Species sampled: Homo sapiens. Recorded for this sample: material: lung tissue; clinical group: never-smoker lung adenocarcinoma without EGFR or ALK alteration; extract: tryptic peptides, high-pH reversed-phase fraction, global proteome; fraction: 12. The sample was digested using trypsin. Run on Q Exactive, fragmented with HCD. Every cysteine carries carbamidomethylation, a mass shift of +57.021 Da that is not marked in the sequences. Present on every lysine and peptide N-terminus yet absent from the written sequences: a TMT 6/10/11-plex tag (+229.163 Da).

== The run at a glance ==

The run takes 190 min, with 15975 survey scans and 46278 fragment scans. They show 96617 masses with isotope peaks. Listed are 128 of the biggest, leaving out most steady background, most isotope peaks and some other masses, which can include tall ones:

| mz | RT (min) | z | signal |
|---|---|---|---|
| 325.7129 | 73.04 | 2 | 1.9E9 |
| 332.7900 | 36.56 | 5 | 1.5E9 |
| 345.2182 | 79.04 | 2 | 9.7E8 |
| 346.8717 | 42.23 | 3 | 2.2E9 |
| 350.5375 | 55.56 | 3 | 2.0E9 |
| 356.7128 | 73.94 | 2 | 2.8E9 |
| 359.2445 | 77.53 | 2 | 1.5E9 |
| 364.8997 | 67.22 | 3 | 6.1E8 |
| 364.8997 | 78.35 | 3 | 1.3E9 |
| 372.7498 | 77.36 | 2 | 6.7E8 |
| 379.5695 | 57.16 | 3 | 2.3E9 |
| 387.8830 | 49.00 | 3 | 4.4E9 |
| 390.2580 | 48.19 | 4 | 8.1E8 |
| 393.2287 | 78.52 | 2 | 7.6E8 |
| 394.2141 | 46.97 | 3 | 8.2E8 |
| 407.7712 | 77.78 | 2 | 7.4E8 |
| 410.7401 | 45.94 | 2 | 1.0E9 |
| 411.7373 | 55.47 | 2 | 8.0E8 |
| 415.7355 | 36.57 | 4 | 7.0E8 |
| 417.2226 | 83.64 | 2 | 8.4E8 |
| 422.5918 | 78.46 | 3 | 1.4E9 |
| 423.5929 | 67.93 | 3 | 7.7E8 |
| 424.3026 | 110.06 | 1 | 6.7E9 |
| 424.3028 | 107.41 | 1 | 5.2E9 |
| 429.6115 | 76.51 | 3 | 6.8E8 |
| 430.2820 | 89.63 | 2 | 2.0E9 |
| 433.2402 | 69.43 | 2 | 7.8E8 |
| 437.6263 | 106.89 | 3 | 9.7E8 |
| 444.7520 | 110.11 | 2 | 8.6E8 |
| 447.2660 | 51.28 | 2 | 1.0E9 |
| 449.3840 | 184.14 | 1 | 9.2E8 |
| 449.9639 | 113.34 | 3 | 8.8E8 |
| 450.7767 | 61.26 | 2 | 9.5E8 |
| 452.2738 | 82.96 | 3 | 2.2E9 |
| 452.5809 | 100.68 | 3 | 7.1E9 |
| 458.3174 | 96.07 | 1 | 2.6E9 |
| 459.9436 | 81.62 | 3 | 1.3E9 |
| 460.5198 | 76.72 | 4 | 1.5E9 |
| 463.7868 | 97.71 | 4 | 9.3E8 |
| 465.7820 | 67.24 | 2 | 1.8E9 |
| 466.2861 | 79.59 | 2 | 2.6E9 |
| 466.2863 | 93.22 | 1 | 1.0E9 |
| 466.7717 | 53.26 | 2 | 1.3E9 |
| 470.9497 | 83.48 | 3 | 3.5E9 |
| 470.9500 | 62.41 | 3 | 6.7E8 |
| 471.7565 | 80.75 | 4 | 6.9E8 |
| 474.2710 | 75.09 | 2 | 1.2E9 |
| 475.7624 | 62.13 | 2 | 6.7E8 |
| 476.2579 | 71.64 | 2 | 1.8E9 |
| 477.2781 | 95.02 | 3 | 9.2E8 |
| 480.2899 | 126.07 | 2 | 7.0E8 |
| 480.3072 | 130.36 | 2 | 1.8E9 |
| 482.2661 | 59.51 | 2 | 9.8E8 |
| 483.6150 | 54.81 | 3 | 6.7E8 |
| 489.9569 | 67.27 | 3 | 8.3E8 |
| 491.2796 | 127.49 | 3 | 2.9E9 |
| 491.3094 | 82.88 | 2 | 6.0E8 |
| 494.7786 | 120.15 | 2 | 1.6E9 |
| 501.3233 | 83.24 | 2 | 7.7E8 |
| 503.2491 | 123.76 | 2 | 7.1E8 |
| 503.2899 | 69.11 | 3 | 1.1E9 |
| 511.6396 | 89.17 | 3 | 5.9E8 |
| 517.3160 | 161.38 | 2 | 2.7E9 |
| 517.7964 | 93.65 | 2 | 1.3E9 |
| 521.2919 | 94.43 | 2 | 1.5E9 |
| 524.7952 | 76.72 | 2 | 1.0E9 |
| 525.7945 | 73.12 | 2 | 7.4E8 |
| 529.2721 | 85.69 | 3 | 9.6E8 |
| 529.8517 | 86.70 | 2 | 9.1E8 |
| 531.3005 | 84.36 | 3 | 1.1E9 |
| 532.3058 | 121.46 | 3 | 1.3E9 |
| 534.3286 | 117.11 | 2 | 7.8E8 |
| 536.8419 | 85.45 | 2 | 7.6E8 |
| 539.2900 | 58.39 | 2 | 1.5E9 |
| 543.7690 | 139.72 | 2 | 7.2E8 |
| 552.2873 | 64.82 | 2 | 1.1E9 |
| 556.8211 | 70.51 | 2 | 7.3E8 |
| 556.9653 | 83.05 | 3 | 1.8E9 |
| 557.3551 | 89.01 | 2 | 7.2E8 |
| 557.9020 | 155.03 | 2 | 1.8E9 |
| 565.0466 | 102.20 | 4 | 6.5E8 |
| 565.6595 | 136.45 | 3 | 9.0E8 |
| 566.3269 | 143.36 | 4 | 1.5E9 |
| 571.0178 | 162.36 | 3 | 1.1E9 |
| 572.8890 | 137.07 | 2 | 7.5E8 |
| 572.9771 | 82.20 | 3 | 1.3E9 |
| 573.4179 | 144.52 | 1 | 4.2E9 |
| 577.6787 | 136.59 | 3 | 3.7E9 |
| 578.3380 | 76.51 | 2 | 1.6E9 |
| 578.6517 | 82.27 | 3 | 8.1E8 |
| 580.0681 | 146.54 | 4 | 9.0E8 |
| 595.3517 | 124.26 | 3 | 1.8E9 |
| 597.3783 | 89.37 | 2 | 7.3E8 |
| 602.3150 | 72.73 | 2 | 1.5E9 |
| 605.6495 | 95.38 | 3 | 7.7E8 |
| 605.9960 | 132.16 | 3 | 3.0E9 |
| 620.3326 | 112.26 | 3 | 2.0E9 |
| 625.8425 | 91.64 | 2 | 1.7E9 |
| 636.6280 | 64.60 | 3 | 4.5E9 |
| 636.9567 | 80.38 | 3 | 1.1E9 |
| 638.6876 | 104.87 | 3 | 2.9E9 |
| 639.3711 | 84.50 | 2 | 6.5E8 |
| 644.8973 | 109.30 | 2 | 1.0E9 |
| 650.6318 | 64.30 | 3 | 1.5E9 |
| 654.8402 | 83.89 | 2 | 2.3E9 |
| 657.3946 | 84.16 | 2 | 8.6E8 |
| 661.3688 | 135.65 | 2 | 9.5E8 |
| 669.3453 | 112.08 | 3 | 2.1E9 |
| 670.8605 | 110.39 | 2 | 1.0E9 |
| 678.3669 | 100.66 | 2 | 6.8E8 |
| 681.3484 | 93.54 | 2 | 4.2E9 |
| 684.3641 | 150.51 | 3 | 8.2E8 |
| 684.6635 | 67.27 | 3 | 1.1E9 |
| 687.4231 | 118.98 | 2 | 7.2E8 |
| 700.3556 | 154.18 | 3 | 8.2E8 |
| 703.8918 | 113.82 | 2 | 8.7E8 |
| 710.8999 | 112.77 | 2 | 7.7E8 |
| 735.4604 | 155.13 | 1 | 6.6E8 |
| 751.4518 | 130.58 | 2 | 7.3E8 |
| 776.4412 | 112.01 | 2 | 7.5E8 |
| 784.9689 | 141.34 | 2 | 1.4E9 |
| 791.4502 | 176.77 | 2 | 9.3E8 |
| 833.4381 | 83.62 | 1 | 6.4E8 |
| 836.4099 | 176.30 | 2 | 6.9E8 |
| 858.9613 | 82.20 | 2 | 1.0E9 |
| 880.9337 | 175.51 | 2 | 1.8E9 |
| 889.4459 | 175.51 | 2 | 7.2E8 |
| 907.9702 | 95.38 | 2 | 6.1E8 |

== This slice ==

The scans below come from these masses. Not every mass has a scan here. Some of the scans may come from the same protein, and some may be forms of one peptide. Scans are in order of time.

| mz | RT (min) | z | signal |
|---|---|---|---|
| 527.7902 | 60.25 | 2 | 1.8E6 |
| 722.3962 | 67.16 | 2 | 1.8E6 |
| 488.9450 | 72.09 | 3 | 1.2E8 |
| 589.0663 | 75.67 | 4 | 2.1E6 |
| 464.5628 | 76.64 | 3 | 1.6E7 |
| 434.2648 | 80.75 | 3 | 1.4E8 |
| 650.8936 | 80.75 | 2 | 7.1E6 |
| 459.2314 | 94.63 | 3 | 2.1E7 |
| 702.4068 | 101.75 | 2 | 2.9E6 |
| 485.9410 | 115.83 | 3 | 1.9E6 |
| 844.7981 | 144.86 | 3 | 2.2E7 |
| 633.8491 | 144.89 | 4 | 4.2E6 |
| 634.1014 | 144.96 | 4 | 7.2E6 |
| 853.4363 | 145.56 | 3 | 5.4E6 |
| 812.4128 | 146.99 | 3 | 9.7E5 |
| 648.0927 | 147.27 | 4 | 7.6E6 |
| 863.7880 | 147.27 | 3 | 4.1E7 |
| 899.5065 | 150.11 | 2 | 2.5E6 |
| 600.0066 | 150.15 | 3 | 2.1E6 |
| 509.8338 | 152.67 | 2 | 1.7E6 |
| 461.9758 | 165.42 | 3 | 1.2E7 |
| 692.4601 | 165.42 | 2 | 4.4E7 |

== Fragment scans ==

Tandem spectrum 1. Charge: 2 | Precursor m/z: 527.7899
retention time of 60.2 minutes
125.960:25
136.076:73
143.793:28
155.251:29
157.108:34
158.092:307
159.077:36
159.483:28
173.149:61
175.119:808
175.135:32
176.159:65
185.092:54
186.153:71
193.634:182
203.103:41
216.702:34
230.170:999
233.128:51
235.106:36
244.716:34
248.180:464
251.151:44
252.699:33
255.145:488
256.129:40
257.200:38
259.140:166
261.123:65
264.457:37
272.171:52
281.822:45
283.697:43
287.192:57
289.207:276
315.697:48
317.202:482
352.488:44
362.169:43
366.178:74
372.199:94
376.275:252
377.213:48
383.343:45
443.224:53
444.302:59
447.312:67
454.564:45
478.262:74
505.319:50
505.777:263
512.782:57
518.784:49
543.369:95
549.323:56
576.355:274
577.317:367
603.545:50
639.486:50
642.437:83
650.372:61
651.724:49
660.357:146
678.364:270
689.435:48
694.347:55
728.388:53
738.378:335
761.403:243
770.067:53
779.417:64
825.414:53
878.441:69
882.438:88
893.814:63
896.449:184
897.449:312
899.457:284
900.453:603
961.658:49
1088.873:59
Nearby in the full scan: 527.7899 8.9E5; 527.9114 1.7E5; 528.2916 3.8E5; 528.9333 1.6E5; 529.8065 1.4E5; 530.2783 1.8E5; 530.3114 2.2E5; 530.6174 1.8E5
Peak annotations:
- imm(Y), 136.076
- y1-H2O, 157.108
- y1-NH3, 158.092
- y1, 175.119
- whole tag, 230.170
- y2-NH3, 259.140
- a1, 289.207
- b1, 317.202
- internal PYT, 362.169
- y3, 377.213
- y4, 478.262
- prec-H2O^2+, 518.784
- a3, 549.323
- b3, 577.317
- a4, 650.372
- b4-H2O, 660.357
- b4, 678.364
- y6, 738.378
- b5-H2O, 761.403
- b5, 779.417
ID: SPYTTTR, good, 90%

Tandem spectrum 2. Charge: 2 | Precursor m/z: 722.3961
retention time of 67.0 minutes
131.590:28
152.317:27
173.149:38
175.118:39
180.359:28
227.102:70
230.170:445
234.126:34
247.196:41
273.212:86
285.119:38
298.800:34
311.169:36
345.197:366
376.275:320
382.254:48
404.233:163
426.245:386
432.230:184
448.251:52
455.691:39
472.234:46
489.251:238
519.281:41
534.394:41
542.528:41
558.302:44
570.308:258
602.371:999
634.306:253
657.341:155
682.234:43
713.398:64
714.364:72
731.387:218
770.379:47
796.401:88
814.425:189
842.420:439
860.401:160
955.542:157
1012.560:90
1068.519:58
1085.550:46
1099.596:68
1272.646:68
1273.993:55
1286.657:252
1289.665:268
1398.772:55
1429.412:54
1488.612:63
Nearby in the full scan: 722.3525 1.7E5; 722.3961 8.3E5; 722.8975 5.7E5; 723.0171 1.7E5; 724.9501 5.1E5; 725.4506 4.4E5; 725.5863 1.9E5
Peak annotations:
- internal PE, 227.102
- whole tag, 230.170
- b1, 345.197
- y1, 376.275
- a2, 404.233
- b2, 432.230
- b3, 489.251
- y3, 602.371
- b5, 657.341
- prec-H2O^2+, 713.398
- b6, 714.364
- a7, 814.425
- b7, 842.420
- y7, 955.542
- y8, 1012.560
- b9, 1068.519
- y9, 1099.596
ID: DSGPAGQPEK, firm, 99%

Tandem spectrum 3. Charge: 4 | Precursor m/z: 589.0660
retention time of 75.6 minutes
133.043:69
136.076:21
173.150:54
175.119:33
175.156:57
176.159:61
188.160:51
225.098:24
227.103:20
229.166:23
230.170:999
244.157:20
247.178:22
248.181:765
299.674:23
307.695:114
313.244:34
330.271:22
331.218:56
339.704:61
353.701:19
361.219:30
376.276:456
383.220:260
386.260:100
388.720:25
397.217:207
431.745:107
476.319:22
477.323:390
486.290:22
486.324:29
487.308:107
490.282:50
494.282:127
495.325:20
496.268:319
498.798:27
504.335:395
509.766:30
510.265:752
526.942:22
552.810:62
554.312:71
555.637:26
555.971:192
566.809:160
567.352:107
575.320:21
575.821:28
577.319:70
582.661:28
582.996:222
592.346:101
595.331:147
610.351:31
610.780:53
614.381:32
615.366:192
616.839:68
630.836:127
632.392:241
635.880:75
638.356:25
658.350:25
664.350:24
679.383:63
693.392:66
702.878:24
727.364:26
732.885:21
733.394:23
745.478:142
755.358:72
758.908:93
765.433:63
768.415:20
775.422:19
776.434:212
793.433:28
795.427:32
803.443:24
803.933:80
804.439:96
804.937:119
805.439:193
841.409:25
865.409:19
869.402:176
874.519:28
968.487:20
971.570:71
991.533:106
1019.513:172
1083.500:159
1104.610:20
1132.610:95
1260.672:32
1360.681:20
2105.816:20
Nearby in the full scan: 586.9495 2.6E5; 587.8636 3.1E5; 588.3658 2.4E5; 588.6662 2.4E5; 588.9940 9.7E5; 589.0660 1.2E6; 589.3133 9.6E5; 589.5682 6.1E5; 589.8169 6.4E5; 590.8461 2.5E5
Peak annotations:
- imm(C(cam)), 133.043
- imm(Y), 136.076
- whole tag, 230.170
- b1, 331.218
- y1, 376.276
- y5^2+, 388.720
- y2, 477.323
- b2, 494.282
- y6^2+, 567.352
- y3-NH3, 575.320
- b3-H2O, 577.319
- y3, 592.346
- b3, 595.331
- internal DHK, 610.351
- b8^2+, 610.780
- y7^2+, 635.880
- y4, 679.383
- y8^2+, 693.392
- a4, 727.364
- b4, 755.358
- y5, 776.434
- a5, 841.409
- b5, 869.402
- b7, 1083.500
ID: TYTCNVDHKPSN(+0.98)TK, firm, 99%

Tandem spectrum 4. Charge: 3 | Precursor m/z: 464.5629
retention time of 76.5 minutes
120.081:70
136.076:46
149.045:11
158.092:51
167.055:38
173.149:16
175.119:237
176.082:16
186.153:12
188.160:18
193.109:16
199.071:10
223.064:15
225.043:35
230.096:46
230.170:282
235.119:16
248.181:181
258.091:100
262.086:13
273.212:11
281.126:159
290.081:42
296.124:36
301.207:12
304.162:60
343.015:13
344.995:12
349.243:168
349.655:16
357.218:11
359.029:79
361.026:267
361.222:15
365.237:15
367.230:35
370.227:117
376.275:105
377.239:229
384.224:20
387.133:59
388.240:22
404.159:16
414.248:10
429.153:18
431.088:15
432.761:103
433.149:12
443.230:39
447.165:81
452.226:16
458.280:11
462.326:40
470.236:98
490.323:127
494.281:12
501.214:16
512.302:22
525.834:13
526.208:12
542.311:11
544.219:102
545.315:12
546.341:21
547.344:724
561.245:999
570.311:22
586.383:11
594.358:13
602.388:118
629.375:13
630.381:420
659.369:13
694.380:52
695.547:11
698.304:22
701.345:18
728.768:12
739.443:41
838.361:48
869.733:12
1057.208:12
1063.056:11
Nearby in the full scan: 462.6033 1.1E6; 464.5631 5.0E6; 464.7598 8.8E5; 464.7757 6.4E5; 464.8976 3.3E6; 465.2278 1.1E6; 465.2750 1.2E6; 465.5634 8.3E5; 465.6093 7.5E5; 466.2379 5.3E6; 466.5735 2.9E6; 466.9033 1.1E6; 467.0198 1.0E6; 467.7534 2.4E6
Peak annotations:
- imm(F), 120.081
- y1-NH3, 158.092
- y1, 175.119
- internal PC-CO, 230.096
- whole tag, 230.170
- internal HP, 235.119
- internal PC, 258.091
- internal CE-CO, 262.086
- y4^2+, 281.126
- internal CE, 290.081
- y2, 304.162
- a1, 349.243
- y5^2+, 349.655
- b1, 377.239
- internal PCE, 387.133
- prec-CH4SO^3+, 443.230
- y3-NH3, 447.165
- a2, 462.326
- b2, 490.323
- y4-NH3, 544.219
- b3, 547.344
- y4, 561.245
- b4-CH4SO, 630.381
- b4, 694.380
- y5, 698.304
- y7-CH4SO, 838.361
ID: FLGM(+15.99)HPCER, firm, 99%

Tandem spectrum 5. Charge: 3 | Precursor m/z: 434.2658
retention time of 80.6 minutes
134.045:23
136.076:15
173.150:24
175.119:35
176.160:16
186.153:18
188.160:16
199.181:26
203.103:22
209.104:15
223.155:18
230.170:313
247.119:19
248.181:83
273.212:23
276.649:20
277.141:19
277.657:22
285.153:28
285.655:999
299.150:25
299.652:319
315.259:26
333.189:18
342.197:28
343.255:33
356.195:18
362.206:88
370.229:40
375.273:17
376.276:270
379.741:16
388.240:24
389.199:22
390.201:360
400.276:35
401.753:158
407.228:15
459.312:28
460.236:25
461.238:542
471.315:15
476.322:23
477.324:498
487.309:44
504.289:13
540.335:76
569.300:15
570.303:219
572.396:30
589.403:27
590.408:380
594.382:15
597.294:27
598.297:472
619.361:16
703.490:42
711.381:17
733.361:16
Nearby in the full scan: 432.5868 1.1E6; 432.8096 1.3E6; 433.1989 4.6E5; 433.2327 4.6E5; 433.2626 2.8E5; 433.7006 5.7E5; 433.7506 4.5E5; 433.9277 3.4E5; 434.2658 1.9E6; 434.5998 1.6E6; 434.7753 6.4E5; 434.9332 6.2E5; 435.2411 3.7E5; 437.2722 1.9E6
Peak annotations:
- internal AH, 209.104
- whole tag, 230.170
- b3^2+, 299.652
- b4^2+, 356.195
- a1, 362.206
- y1, 376.276
- b1, 390.201
- y2-H2O, 459.312
- b2, 461.238
- y2, 477.324
- a3, 570.303
- y3-H2O, 572.396
- y3, 590.408
- b3, 598.297
- y4, 703.490
- b4, 711.381
ID: CAHILTK, firm, 99%

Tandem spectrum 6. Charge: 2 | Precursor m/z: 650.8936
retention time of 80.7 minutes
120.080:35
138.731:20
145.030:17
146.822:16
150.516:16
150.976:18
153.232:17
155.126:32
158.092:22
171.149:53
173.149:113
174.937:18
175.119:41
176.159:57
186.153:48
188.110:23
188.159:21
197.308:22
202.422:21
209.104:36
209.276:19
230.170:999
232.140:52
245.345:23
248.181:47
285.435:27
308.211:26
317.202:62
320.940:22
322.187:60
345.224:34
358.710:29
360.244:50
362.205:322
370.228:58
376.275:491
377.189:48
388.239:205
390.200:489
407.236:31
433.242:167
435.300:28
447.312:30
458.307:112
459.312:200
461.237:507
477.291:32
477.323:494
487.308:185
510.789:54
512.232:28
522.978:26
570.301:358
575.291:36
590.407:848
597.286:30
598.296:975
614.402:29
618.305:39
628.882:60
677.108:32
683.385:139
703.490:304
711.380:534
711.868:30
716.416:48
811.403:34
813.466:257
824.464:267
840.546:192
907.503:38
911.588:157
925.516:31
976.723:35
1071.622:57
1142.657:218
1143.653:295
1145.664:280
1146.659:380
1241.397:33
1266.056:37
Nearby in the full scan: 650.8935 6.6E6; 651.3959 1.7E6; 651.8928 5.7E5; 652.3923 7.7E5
The same neutral mass as scan 5, at another charge and at about the same time. Recurring here: scan 5's b1, b2, b3, b4, y1, y2, y3 and y4.
Peak annotations:
- internal AH, 209.104
- whole tag, 230.170
- internal AHI, 322.187
- a1, 362.205
- y1, 376.275
- b1, 390.200
- a2, 433.242
- y2-H2O, 459.312
- b2, 461.237
- y2, 477.323
- a3, 570.301
- y3, 590.407
- b3, 598.296
- a4, 683.385
- y4, 703.490
- b4, 711.380
- b5, 824.464
- y5, 840.546
- b6-H2O, 907.503
- y6, 911.588
- b6, 925.516
ID: CAHILTK, firm, 99%

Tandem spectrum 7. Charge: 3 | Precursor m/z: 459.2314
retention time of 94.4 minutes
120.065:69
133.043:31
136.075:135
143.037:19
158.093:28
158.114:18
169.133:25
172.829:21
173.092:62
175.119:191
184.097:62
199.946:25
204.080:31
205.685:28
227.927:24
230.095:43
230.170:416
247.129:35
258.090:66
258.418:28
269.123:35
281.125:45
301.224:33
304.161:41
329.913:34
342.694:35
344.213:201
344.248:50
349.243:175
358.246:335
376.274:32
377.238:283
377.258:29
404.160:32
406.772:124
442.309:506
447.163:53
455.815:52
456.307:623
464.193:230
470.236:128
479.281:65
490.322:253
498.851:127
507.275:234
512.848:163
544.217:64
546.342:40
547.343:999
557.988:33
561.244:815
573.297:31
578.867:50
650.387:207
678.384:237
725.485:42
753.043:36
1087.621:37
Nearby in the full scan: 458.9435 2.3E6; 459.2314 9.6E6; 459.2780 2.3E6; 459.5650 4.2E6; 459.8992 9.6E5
Relative to scan 4, the neutral mass is about 15.99 Da lighter. Recurring here: that scan's b1, b2, b3, y1, y2, y4 and y4^2+. Shifted by that mass: that scan's b4 to 678.384.
Peak annotations:
- imm(C(cam)), 133.043
- y1-NH3, 158.093
- y1, 175.119
- internal PC-CO, 230.095
- whole tag, 230.170
- internal PC, 258.090
- y4^2+, 281.125
- y2, 304.161
- a1, 349.243
- b1, 377.238
- y3-NH3, 447.163
- y3, 464.193
- b2, 490.322
- y4-NH3, 544.217
- b3, 547.343
- y4, 561.244
- a4, 650.387
- b4, 678.384
ID: FLGMHPCER, firm, 99%

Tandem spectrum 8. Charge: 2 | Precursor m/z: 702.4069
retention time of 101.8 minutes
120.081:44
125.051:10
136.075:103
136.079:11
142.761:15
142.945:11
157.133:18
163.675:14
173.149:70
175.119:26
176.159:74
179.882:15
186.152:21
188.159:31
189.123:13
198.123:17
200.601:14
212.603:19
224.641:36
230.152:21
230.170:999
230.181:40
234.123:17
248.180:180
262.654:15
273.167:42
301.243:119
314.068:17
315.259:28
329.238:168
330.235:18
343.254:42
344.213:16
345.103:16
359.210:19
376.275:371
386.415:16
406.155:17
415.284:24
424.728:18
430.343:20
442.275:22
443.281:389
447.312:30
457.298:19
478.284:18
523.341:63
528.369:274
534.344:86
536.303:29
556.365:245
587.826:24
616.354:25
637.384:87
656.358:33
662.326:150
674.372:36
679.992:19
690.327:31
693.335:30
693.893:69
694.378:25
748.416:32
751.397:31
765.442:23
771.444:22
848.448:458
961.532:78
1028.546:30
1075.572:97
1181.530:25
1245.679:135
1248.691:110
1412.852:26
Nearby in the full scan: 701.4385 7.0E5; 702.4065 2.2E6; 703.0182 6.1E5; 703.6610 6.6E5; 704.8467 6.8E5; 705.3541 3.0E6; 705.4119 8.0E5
Peak annotations:
- whole tag, 230.170
- a1, 301.243
- b1, 329.238
- y1, 376.275
- a2, 415.284
- y6^2+, 424.728
- b2, 443.281
- y2, 447.312
- a3, 528.369
- y3, 534.344
- b3, 556.365
- prec-NH3^2+, 693.893
- y4, 694.378
- y5, 751.397
- y6, 848.448
- y7, 961.532
- b8, 1028.546
- y8, 1075.572
ID: VNLPGCSAK, firm, 99%

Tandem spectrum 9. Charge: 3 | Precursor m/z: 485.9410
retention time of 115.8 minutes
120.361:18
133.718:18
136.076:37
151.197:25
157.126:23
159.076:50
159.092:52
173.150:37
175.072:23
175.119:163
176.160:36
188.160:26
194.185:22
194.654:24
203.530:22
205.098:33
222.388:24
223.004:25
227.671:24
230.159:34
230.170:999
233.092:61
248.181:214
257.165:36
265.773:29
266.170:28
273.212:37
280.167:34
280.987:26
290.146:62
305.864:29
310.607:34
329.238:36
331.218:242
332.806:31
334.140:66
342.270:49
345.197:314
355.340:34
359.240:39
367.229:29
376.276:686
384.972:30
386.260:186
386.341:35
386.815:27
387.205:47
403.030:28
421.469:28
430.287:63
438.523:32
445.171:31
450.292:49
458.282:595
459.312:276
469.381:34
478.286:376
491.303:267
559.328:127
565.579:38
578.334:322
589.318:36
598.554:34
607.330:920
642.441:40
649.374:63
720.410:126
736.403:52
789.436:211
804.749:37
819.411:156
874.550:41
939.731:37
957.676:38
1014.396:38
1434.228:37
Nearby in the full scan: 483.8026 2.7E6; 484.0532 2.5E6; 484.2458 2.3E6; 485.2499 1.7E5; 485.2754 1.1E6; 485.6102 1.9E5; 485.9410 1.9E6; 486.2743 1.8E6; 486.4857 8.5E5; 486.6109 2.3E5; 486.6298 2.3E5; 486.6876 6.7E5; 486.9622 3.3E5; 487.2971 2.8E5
Peak annotations:
- internal SA, 159.076
- whole tag, 230.170
- b1, 331.218
- y1, 376.276
- a2, 450.292
- b2, 478.286
- y2, 491.303
- y3, 578.334
- b3-H2O, 589.318
- b3, 607.330
- y4, 649.374
- b4, 720.410
- y5, 736.403
- b5-H2O, 789.436
ID: TFEISASDK, firm, 99%

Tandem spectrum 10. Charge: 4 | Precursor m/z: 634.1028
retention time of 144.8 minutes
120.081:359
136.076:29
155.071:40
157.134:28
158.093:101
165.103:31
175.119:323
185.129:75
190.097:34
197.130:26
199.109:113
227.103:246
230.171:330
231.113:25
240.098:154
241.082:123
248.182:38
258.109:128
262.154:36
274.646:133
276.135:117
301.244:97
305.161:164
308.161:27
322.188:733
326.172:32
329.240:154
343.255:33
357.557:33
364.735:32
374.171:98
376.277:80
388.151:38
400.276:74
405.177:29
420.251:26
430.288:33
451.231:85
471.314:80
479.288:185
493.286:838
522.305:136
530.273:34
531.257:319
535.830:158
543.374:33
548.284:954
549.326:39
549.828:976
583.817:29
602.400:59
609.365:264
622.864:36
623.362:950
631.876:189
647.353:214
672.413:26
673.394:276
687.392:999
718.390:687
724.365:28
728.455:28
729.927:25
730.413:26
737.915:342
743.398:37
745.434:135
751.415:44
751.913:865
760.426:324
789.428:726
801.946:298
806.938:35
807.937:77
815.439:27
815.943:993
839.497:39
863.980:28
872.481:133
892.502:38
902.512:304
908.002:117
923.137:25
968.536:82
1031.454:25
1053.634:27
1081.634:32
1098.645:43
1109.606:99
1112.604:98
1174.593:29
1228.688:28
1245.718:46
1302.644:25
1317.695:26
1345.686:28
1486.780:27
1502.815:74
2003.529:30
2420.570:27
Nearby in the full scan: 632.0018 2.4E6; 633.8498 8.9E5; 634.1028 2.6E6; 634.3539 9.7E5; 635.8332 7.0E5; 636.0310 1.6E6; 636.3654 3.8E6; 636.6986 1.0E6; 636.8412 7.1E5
Peak annotations:
- imm(F), 120.081
- internal LA-CO, 157.134
- y1-NH3, 158.093
- y1, 175.119
- internal LA, 185.129
- internal VP, 197.130
- internal PE-CO, 199.109
- internal PE, 227.103
- whole tag, 230.171
- internal QE-H2O, 240.098
- internal QE, 258.109
- y4^2+, 274.646
- internal FQ, 276.135
- a1, 301.244
- y2-NH3, 305.161
- internal VPE-H2O, 308.161
- y2, 322.188
- internal VPE, 326.172
- b1, 329.240
- b5^2+, 364.735
- internal PEF, 374.171
- b2, 400.276
- internal FQE, 405.177
- b6-NH3^2+, 420.251
- y3, 451.231
- b3, 471.314
- b7^2+, 493.286
- y4-H2O, 530.273
- y4-NH3, 531.257
- y4, 548.284
- b8^2+, 549.828
- b9^2+, 623.362
- y5, 647.353
- b10^2+, 687.392
- y6, 718.390
- b11-NH3^2+, 743.398
- b11^2+, 751.913
- y7, 789.428
- b12-H2O^2+, 806.938
- b12^2+, 815.943
- b6-NH3, 839.497
- b13-NH3^2+, 863.980
- b13^2+, 872.481
- y8, 902.512
- b14^2+, 908.002
- b7-NH3, 968.536
- b8, 1098.645
- b9-NH3, 1228.688
- b9, 1245.718
- b11, 1502.815
ID: VAATRQEIFQEQLAAVPEFR at M+1, firm, 99%

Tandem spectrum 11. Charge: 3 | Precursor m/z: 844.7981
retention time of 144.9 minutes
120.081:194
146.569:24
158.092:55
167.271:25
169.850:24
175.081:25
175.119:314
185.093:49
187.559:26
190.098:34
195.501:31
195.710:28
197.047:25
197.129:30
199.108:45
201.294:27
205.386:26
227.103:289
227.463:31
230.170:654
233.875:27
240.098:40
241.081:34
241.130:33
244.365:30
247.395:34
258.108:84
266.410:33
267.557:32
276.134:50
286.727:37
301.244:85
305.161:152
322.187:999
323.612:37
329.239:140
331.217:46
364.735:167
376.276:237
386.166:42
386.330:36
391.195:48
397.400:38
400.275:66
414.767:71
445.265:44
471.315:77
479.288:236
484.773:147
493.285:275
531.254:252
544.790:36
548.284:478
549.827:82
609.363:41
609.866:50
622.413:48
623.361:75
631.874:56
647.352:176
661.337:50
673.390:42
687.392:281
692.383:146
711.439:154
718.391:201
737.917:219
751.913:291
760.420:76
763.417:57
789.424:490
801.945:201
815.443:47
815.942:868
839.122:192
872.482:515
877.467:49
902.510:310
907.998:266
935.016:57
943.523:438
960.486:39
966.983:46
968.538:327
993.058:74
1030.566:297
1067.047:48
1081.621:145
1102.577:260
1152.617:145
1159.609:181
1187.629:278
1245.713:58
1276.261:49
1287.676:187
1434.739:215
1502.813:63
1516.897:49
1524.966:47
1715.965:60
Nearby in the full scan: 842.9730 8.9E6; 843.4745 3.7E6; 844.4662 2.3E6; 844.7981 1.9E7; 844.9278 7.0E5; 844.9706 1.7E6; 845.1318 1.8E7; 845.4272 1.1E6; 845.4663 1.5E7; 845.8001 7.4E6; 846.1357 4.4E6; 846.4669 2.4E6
Peak annotations:
- imm(F), 120.081
- y1-NH3, 158.092
- y1, 175.119
- internal VP, 197.129
- internal PE-CO, 199.108
- internal PE, 227.103
- whole tag, 230.170
- internal QE-H2O, 240.098
- internal QE, 258.108
- internal FQ, 276.134
- a1, 301.244
- y2-NH3, 305.161
- y2, 322.187
- b1, 329.239
- b5^2+, 364.735
- internal QEQ, 386.166
- b2, 400.275
- b3, 471.315
- b7-NH3^2+, 484.773
- b7^2+, 493.285
- y4-NH3, 531.254
- y4, 548.284
- b8^2+, 549.827
- b9^2+, 623.361
- y5, 647.352
- b10^2+, 687.392
- b5-NH3, 711.439
- y6, 718.391
- b11^2+, 751.913
- y7, 789.424
- b12^2+, 815.942
- prec-NH3^3+, 839.122
- b13^2+, 872.482
- y8, 902.510
- b14^2+, 907.998
- b15-NH3^2+, 935.016
- b15^2+, 943.523
- b7-NH3, 968.538
- b16^2+, 993.058
- y9, 1030.566
- y18^2+, 1067.047
- b8-NH3, 1081.621
- y19^2+, 1102.577
- y10, 1159.609
- b9, 1245.713
- y11, 1287.676
- y12, 1434.739
- b11, 1502.813
ID: VAATRQEIFQEQLAAVPEFR, firm, 99%

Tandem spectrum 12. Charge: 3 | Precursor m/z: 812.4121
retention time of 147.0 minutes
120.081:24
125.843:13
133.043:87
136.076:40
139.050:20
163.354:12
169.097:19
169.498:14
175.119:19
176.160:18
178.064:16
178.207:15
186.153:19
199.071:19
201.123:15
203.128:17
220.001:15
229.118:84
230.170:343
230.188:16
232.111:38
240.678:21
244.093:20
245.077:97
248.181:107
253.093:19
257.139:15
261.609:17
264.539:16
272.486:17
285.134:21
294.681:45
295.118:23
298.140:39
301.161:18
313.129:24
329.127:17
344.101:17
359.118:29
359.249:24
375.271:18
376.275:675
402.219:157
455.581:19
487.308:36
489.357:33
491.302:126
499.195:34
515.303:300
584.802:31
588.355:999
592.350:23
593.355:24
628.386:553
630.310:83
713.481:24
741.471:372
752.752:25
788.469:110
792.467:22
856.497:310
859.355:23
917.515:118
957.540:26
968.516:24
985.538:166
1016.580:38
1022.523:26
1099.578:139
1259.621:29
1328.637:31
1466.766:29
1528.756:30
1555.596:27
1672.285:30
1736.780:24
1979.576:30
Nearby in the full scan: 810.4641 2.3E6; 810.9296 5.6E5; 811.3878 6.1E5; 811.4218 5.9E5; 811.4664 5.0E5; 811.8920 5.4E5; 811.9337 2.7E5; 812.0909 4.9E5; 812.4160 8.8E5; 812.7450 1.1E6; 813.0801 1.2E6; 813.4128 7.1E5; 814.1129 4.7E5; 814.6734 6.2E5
Peak annotations:
- imm(C(cam)), 133.043
- internal SL, 201.123
- internal DI, 229.118
- whole tag, 230.170
- internal EN, 244.093
- internal DE, 245.077
- y3^2+, 294.681
- internal DEN, 359.118
- y1-NH3, 359.249
- y1, 376.275
- b2, 402.219
- a3, 487.308
- y2, 491.302
- b3, 515.303
- y3, 588.355
- b4, 628.386
- b5, 741.471
- y5, 788.469
- b6, 856.497
- y6, 917.515
- a7, 957.540
- b7, 985.538
- y7, 1016.580
- b8, 1099.578
- b9, 1259.621
ID: GDILLDENCCVESLPDK, firm, 99%

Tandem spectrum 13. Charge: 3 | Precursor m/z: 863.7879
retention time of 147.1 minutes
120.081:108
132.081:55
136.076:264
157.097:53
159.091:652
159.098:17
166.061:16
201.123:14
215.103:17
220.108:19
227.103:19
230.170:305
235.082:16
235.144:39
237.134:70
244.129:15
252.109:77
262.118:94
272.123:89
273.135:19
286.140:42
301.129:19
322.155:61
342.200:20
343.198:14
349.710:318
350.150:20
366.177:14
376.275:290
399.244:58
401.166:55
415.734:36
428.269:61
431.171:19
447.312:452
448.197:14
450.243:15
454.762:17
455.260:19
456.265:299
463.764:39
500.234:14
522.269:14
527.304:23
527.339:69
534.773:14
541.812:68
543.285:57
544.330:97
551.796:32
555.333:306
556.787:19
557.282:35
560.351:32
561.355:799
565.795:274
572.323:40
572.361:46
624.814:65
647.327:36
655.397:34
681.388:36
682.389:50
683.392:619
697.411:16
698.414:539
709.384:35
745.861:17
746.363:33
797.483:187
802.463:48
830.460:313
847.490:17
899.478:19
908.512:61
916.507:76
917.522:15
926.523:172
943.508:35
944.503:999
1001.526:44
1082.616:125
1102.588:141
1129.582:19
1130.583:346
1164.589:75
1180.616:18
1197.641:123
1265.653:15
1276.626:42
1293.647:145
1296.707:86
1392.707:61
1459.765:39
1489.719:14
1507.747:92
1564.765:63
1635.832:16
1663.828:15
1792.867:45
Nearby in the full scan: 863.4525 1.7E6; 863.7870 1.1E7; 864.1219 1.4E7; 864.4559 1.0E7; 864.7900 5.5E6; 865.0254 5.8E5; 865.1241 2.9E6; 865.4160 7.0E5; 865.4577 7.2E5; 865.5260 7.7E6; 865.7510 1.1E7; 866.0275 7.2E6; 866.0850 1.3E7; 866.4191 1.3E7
Peak annotations:
- imm(F), 120.081
- imm(Y), 136.076
- internal GV, 157.097
- imm(W), 159.091
- internal VD, 215.103
- whole tag, 230.170
- internal VH, 237.134
- internal HN, 252.109
- internal FN, 262.118
- internal VDG, 272.123
- internal NW-CO, 273.135
- internal GVE, 286.140
- internal NW, 301.129
- internal WY-CO, 322.155
- y4^2+, 349.710
- internal WY, 350.150
- internal EVH, 366.177
- y1, 376.275
- y5^2+, 399.244
- internal DGVE, 401.166
- a2, 428.269
- y2, 447.312
- internal FNW, 448.197
- y6-H2O^2+, 454.762
- y6-H2O^2+ isotope, 455.260
- b2, 456.265
- y6^2+, 463.764
- a3, 527.339
- y8^2+, 541.812
- y3-NH3, 544.330
- b3, 555.333
- y3, 561.355
- a4, 655.397
- y4-NH3, 681.388
- b4, 683.392
- y4, 698.414
- y5, 797.483
- a5, 802.463
- b5, 830.460
- y6-H2O, 908.512
- a6, 916.507
- y6, 926.523
- b6, 944.503
- y8, 1082.616
- a7, 1102.588
- b7, 1130.583
- y9-NH3, 1180.616
- y9, 1197.641
- a8, 1265.653
- b8-NH3, 1276.626
- b8, 1293.647
- y10, 1296.707
- b9, 1392.707
- y11, 1459.765
- b10-H2O, 1489.719
- b10, 1507.747
- b11, 1564.765
- a12, 1635.832
- b12, 1663.828
- b13, 1792.867
ID: PEVQFNWYVDGVEVHNAK, firm, 99%

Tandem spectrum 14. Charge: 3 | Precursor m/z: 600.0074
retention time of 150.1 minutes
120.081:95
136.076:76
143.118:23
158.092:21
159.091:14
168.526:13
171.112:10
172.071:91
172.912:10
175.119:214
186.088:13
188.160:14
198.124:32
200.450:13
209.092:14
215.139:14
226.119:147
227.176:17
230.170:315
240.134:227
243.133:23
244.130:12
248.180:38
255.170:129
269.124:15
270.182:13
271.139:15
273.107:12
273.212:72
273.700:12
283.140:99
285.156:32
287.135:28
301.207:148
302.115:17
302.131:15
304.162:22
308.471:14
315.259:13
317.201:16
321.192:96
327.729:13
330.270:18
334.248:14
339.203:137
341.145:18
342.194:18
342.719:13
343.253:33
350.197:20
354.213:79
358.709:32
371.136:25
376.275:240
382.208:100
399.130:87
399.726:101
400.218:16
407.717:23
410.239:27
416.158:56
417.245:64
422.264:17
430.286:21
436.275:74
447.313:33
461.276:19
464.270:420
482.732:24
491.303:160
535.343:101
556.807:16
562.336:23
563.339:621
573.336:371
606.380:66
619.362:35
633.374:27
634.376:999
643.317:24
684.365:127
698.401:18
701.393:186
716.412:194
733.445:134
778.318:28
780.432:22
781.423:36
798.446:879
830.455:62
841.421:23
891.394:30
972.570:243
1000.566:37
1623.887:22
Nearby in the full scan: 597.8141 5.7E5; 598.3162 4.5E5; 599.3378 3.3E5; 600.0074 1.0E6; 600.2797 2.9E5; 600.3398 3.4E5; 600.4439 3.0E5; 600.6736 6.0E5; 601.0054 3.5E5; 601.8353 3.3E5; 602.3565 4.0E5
Peak annotations:
- imm(Y), 136.076
- internal VA-CO, 143.118
- y1-NH3, 158.092
- internal VA, 171.112
- y1, 175.119
- internal QG, 186.088
- internal PQ-CO, 198.124
- internal LE-CO, 215.139
- internal PQ, 226.119
- whole tag, 230.170
- internal LE, 243.133
- internal VAV, 270.182
- a1, 273.212
- internal PQG, 283.140
- internal QGV, 285.156
- y2-NH3, 287.135
- b1, 301.207
- y2, 304.162
- internal IPQ, 339.203
- y6-H2O^2+, 342.194
- internal PQGV, 382.208
- y7^2+, 399.726
- y3-NH3, 400.218
- y3, 417.245
- a2, 436.275
- b2, 464.270
- a3, 535.343
- b3, 563.339
- y5, 573.336
- a4, 606.380
- b4, 634.376
- y6-NH3, 684.365
- y6, 701.393
- b5, 733.445
- y7-H2O, 780.432
- y7-NH3, 781.423
- y7, 798.446
- b6, 830.455
- a8, 972.570
- b8, 1000.566
- b14, 1623.887
ID: AYVAVD(-18.01)GIPQGVLER, good, 90%

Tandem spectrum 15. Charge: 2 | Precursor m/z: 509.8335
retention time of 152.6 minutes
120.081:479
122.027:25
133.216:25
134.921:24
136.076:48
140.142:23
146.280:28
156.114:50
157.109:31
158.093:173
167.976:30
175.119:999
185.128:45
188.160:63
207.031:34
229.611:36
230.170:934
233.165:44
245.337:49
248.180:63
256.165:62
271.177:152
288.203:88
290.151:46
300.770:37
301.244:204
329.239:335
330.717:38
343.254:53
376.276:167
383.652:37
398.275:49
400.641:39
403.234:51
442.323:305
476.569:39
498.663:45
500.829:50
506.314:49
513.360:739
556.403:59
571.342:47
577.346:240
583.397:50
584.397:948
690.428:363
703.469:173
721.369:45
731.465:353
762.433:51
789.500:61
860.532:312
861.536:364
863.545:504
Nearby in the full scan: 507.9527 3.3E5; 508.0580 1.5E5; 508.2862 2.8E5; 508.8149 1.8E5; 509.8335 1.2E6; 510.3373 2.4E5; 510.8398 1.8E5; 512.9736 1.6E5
Peak annotations:
- imm(F), 120.081
- y1-H2O, 157.109
- y1-NH3, 158.093
- y1, 175.119
- internal LA, 185.128
- whole tag, 230.170
- internal LAA, 256.165
- y2-NH3, 271.177
- y2, 288.203
- internal AAF, 290.151
- a1, 301.244
- b1, 329.239
- internal LAAF, 403.234
- b2, 442.323
- prec-H2O^2+, 500.829
- y4, 506.314
- b3, 513.360
- a4, 556.403
- y5, 577.346
- b4, 584.397
- y6, 690.428
- a5, 703.469
- b5, 731.465
ID: VLAAFLR, tentative, 50% or VIAAFIR, tentative, 50%
Leucine and isoleucine cannot be told apart here.

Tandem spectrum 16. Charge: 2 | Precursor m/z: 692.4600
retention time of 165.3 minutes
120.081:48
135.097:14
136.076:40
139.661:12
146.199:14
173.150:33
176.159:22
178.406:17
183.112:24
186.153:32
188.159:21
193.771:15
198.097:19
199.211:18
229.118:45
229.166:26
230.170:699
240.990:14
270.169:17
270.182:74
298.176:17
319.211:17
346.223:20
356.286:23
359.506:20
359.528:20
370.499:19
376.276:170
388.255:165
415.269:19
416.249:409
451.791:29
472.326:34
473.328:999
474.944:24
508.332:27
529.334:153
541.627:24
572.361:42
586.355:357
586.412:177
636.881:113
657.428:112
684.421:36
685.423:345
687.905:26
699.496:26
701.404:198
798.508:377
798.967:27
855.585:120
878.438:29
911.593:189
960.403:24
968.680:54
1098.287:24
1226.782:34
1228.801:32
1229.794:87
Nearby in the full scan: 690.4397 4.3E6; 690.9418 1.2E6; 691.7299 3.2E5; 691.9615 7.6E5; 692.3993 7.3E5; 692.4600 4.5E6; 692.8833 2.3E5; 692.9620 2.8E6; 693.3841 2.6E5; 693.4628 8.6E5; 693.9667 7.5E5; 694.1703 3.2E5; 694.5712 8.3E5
Peak annotations:
- whole tag, 230.170
- internal LGV, 270.182
- y1, 376.276
- a1, 388.255
- b1, 416.249
- y2, 473.328
- b2, 529.334
- b3, 586.355
- y3, 586.412
- a4, 657.428
- b4, 685.423
- y4, 699.496
- b5, 798.508
- y6, 855.585
- b6, 911.593
ID: WLGVLLPK, firm, 99%

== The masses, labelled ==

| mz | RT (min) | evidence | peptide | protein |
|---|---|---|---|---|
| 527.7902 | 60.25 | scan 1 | SPYTTTR | C6orf132 |
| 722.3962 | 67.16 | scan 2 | DSGPAGQPEK | C6orf132 |
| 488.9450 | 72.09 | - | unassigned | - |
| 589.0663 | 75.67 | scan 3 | TYTCNVDHKPSN(+0.98)TK | IGHG4 (or a close relative) |
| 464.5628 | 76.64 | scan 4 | FLGM(+15.99)HPCER | COPG1 |
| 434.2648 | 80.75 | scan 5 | CAHILTK | COPG1 |
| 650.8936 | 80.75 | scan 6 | CAHILTK | COPG1 |
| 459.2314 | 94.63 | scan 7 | FLGMHPCER | COPG1 |
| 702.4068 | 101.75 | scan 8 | VNLPGCSAK | COPG1 |
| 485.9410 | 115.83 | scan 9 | TFEISASDK | SWAP70 |
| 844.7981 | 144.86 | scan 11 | VAATRQEIFQEQLAAVPEFR | COPG1 |
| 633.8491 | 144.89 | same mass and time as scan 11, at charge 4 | VAATRQEIFQEQLAAVPEFR | COPG1 |
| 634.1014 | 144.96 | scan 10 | VAATRQEIFQEQLAAVPEFR at M+1 | COPG1 |
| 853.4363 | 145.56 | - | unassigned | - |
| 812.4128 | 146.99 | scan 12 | GDILLDENCCVESLPDK | SWAP70 |
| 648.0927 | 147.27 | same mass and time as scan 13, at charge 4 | PEVQFNWYVDGVEVHNAK | IGHG4 (or a close relative) |
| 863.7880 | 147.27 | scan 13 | PEVQFNWYVDGVEVHNAK | IGHG4 (or a close relative) |
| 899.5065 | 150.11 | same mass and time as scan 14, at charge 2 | AYVAVD(-18.01)GIPQGVLER | GLB1 |
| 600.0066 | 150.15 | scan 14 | AYVAVD(-18.01)GIPQGVLER | GLB1 |
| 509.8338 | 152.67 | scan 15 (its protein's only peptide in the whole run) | VLAAFLR (I or L uncertain) | ELF4 (or a close relative) (rests on one peptide) |
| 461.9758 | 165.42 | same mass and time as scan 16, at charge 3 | WLGVLLPK | GLB1 |
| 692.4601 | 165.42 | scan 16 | WLGVLLPK | GLB1 |

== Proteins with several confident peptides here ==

- Scans 1 and 2: 2 peptides of Uncharacterized protein C6orf132 (C6orf132, Q5T0Z8). These scans cover residues 710-719 and 1151-1157 of its 1188 residues.
- Scans 3 and 13: 2 peptides of Immunoglobulin heavy constant gamma 4 (IGHG4, P01861). These scans cover residues 80-93 and 151-168 of its 396 residues. Each could also come from a close relative.
- Scans 4, 5, 6, 7, 8, 10 and 11: 4 peptides of Coatomer subunit gamma-1 (COPG1, Q9Y678). These scans cover residues 44-50, 275-283, 605-624 and 807-815 of its 874 residues.
- Scans 9 and 12: 2 peptides of Switch-associated protein 70 (SWAP70, Q9UH65). These scans cover residues 252-268 and 283-291 of its 585 residues.
- Scans 14 and 16: 2 peptides of Beta-galactosidase (GLB1, P16278). These scans cover residues 161-168 and 443-457 of its 677 residues.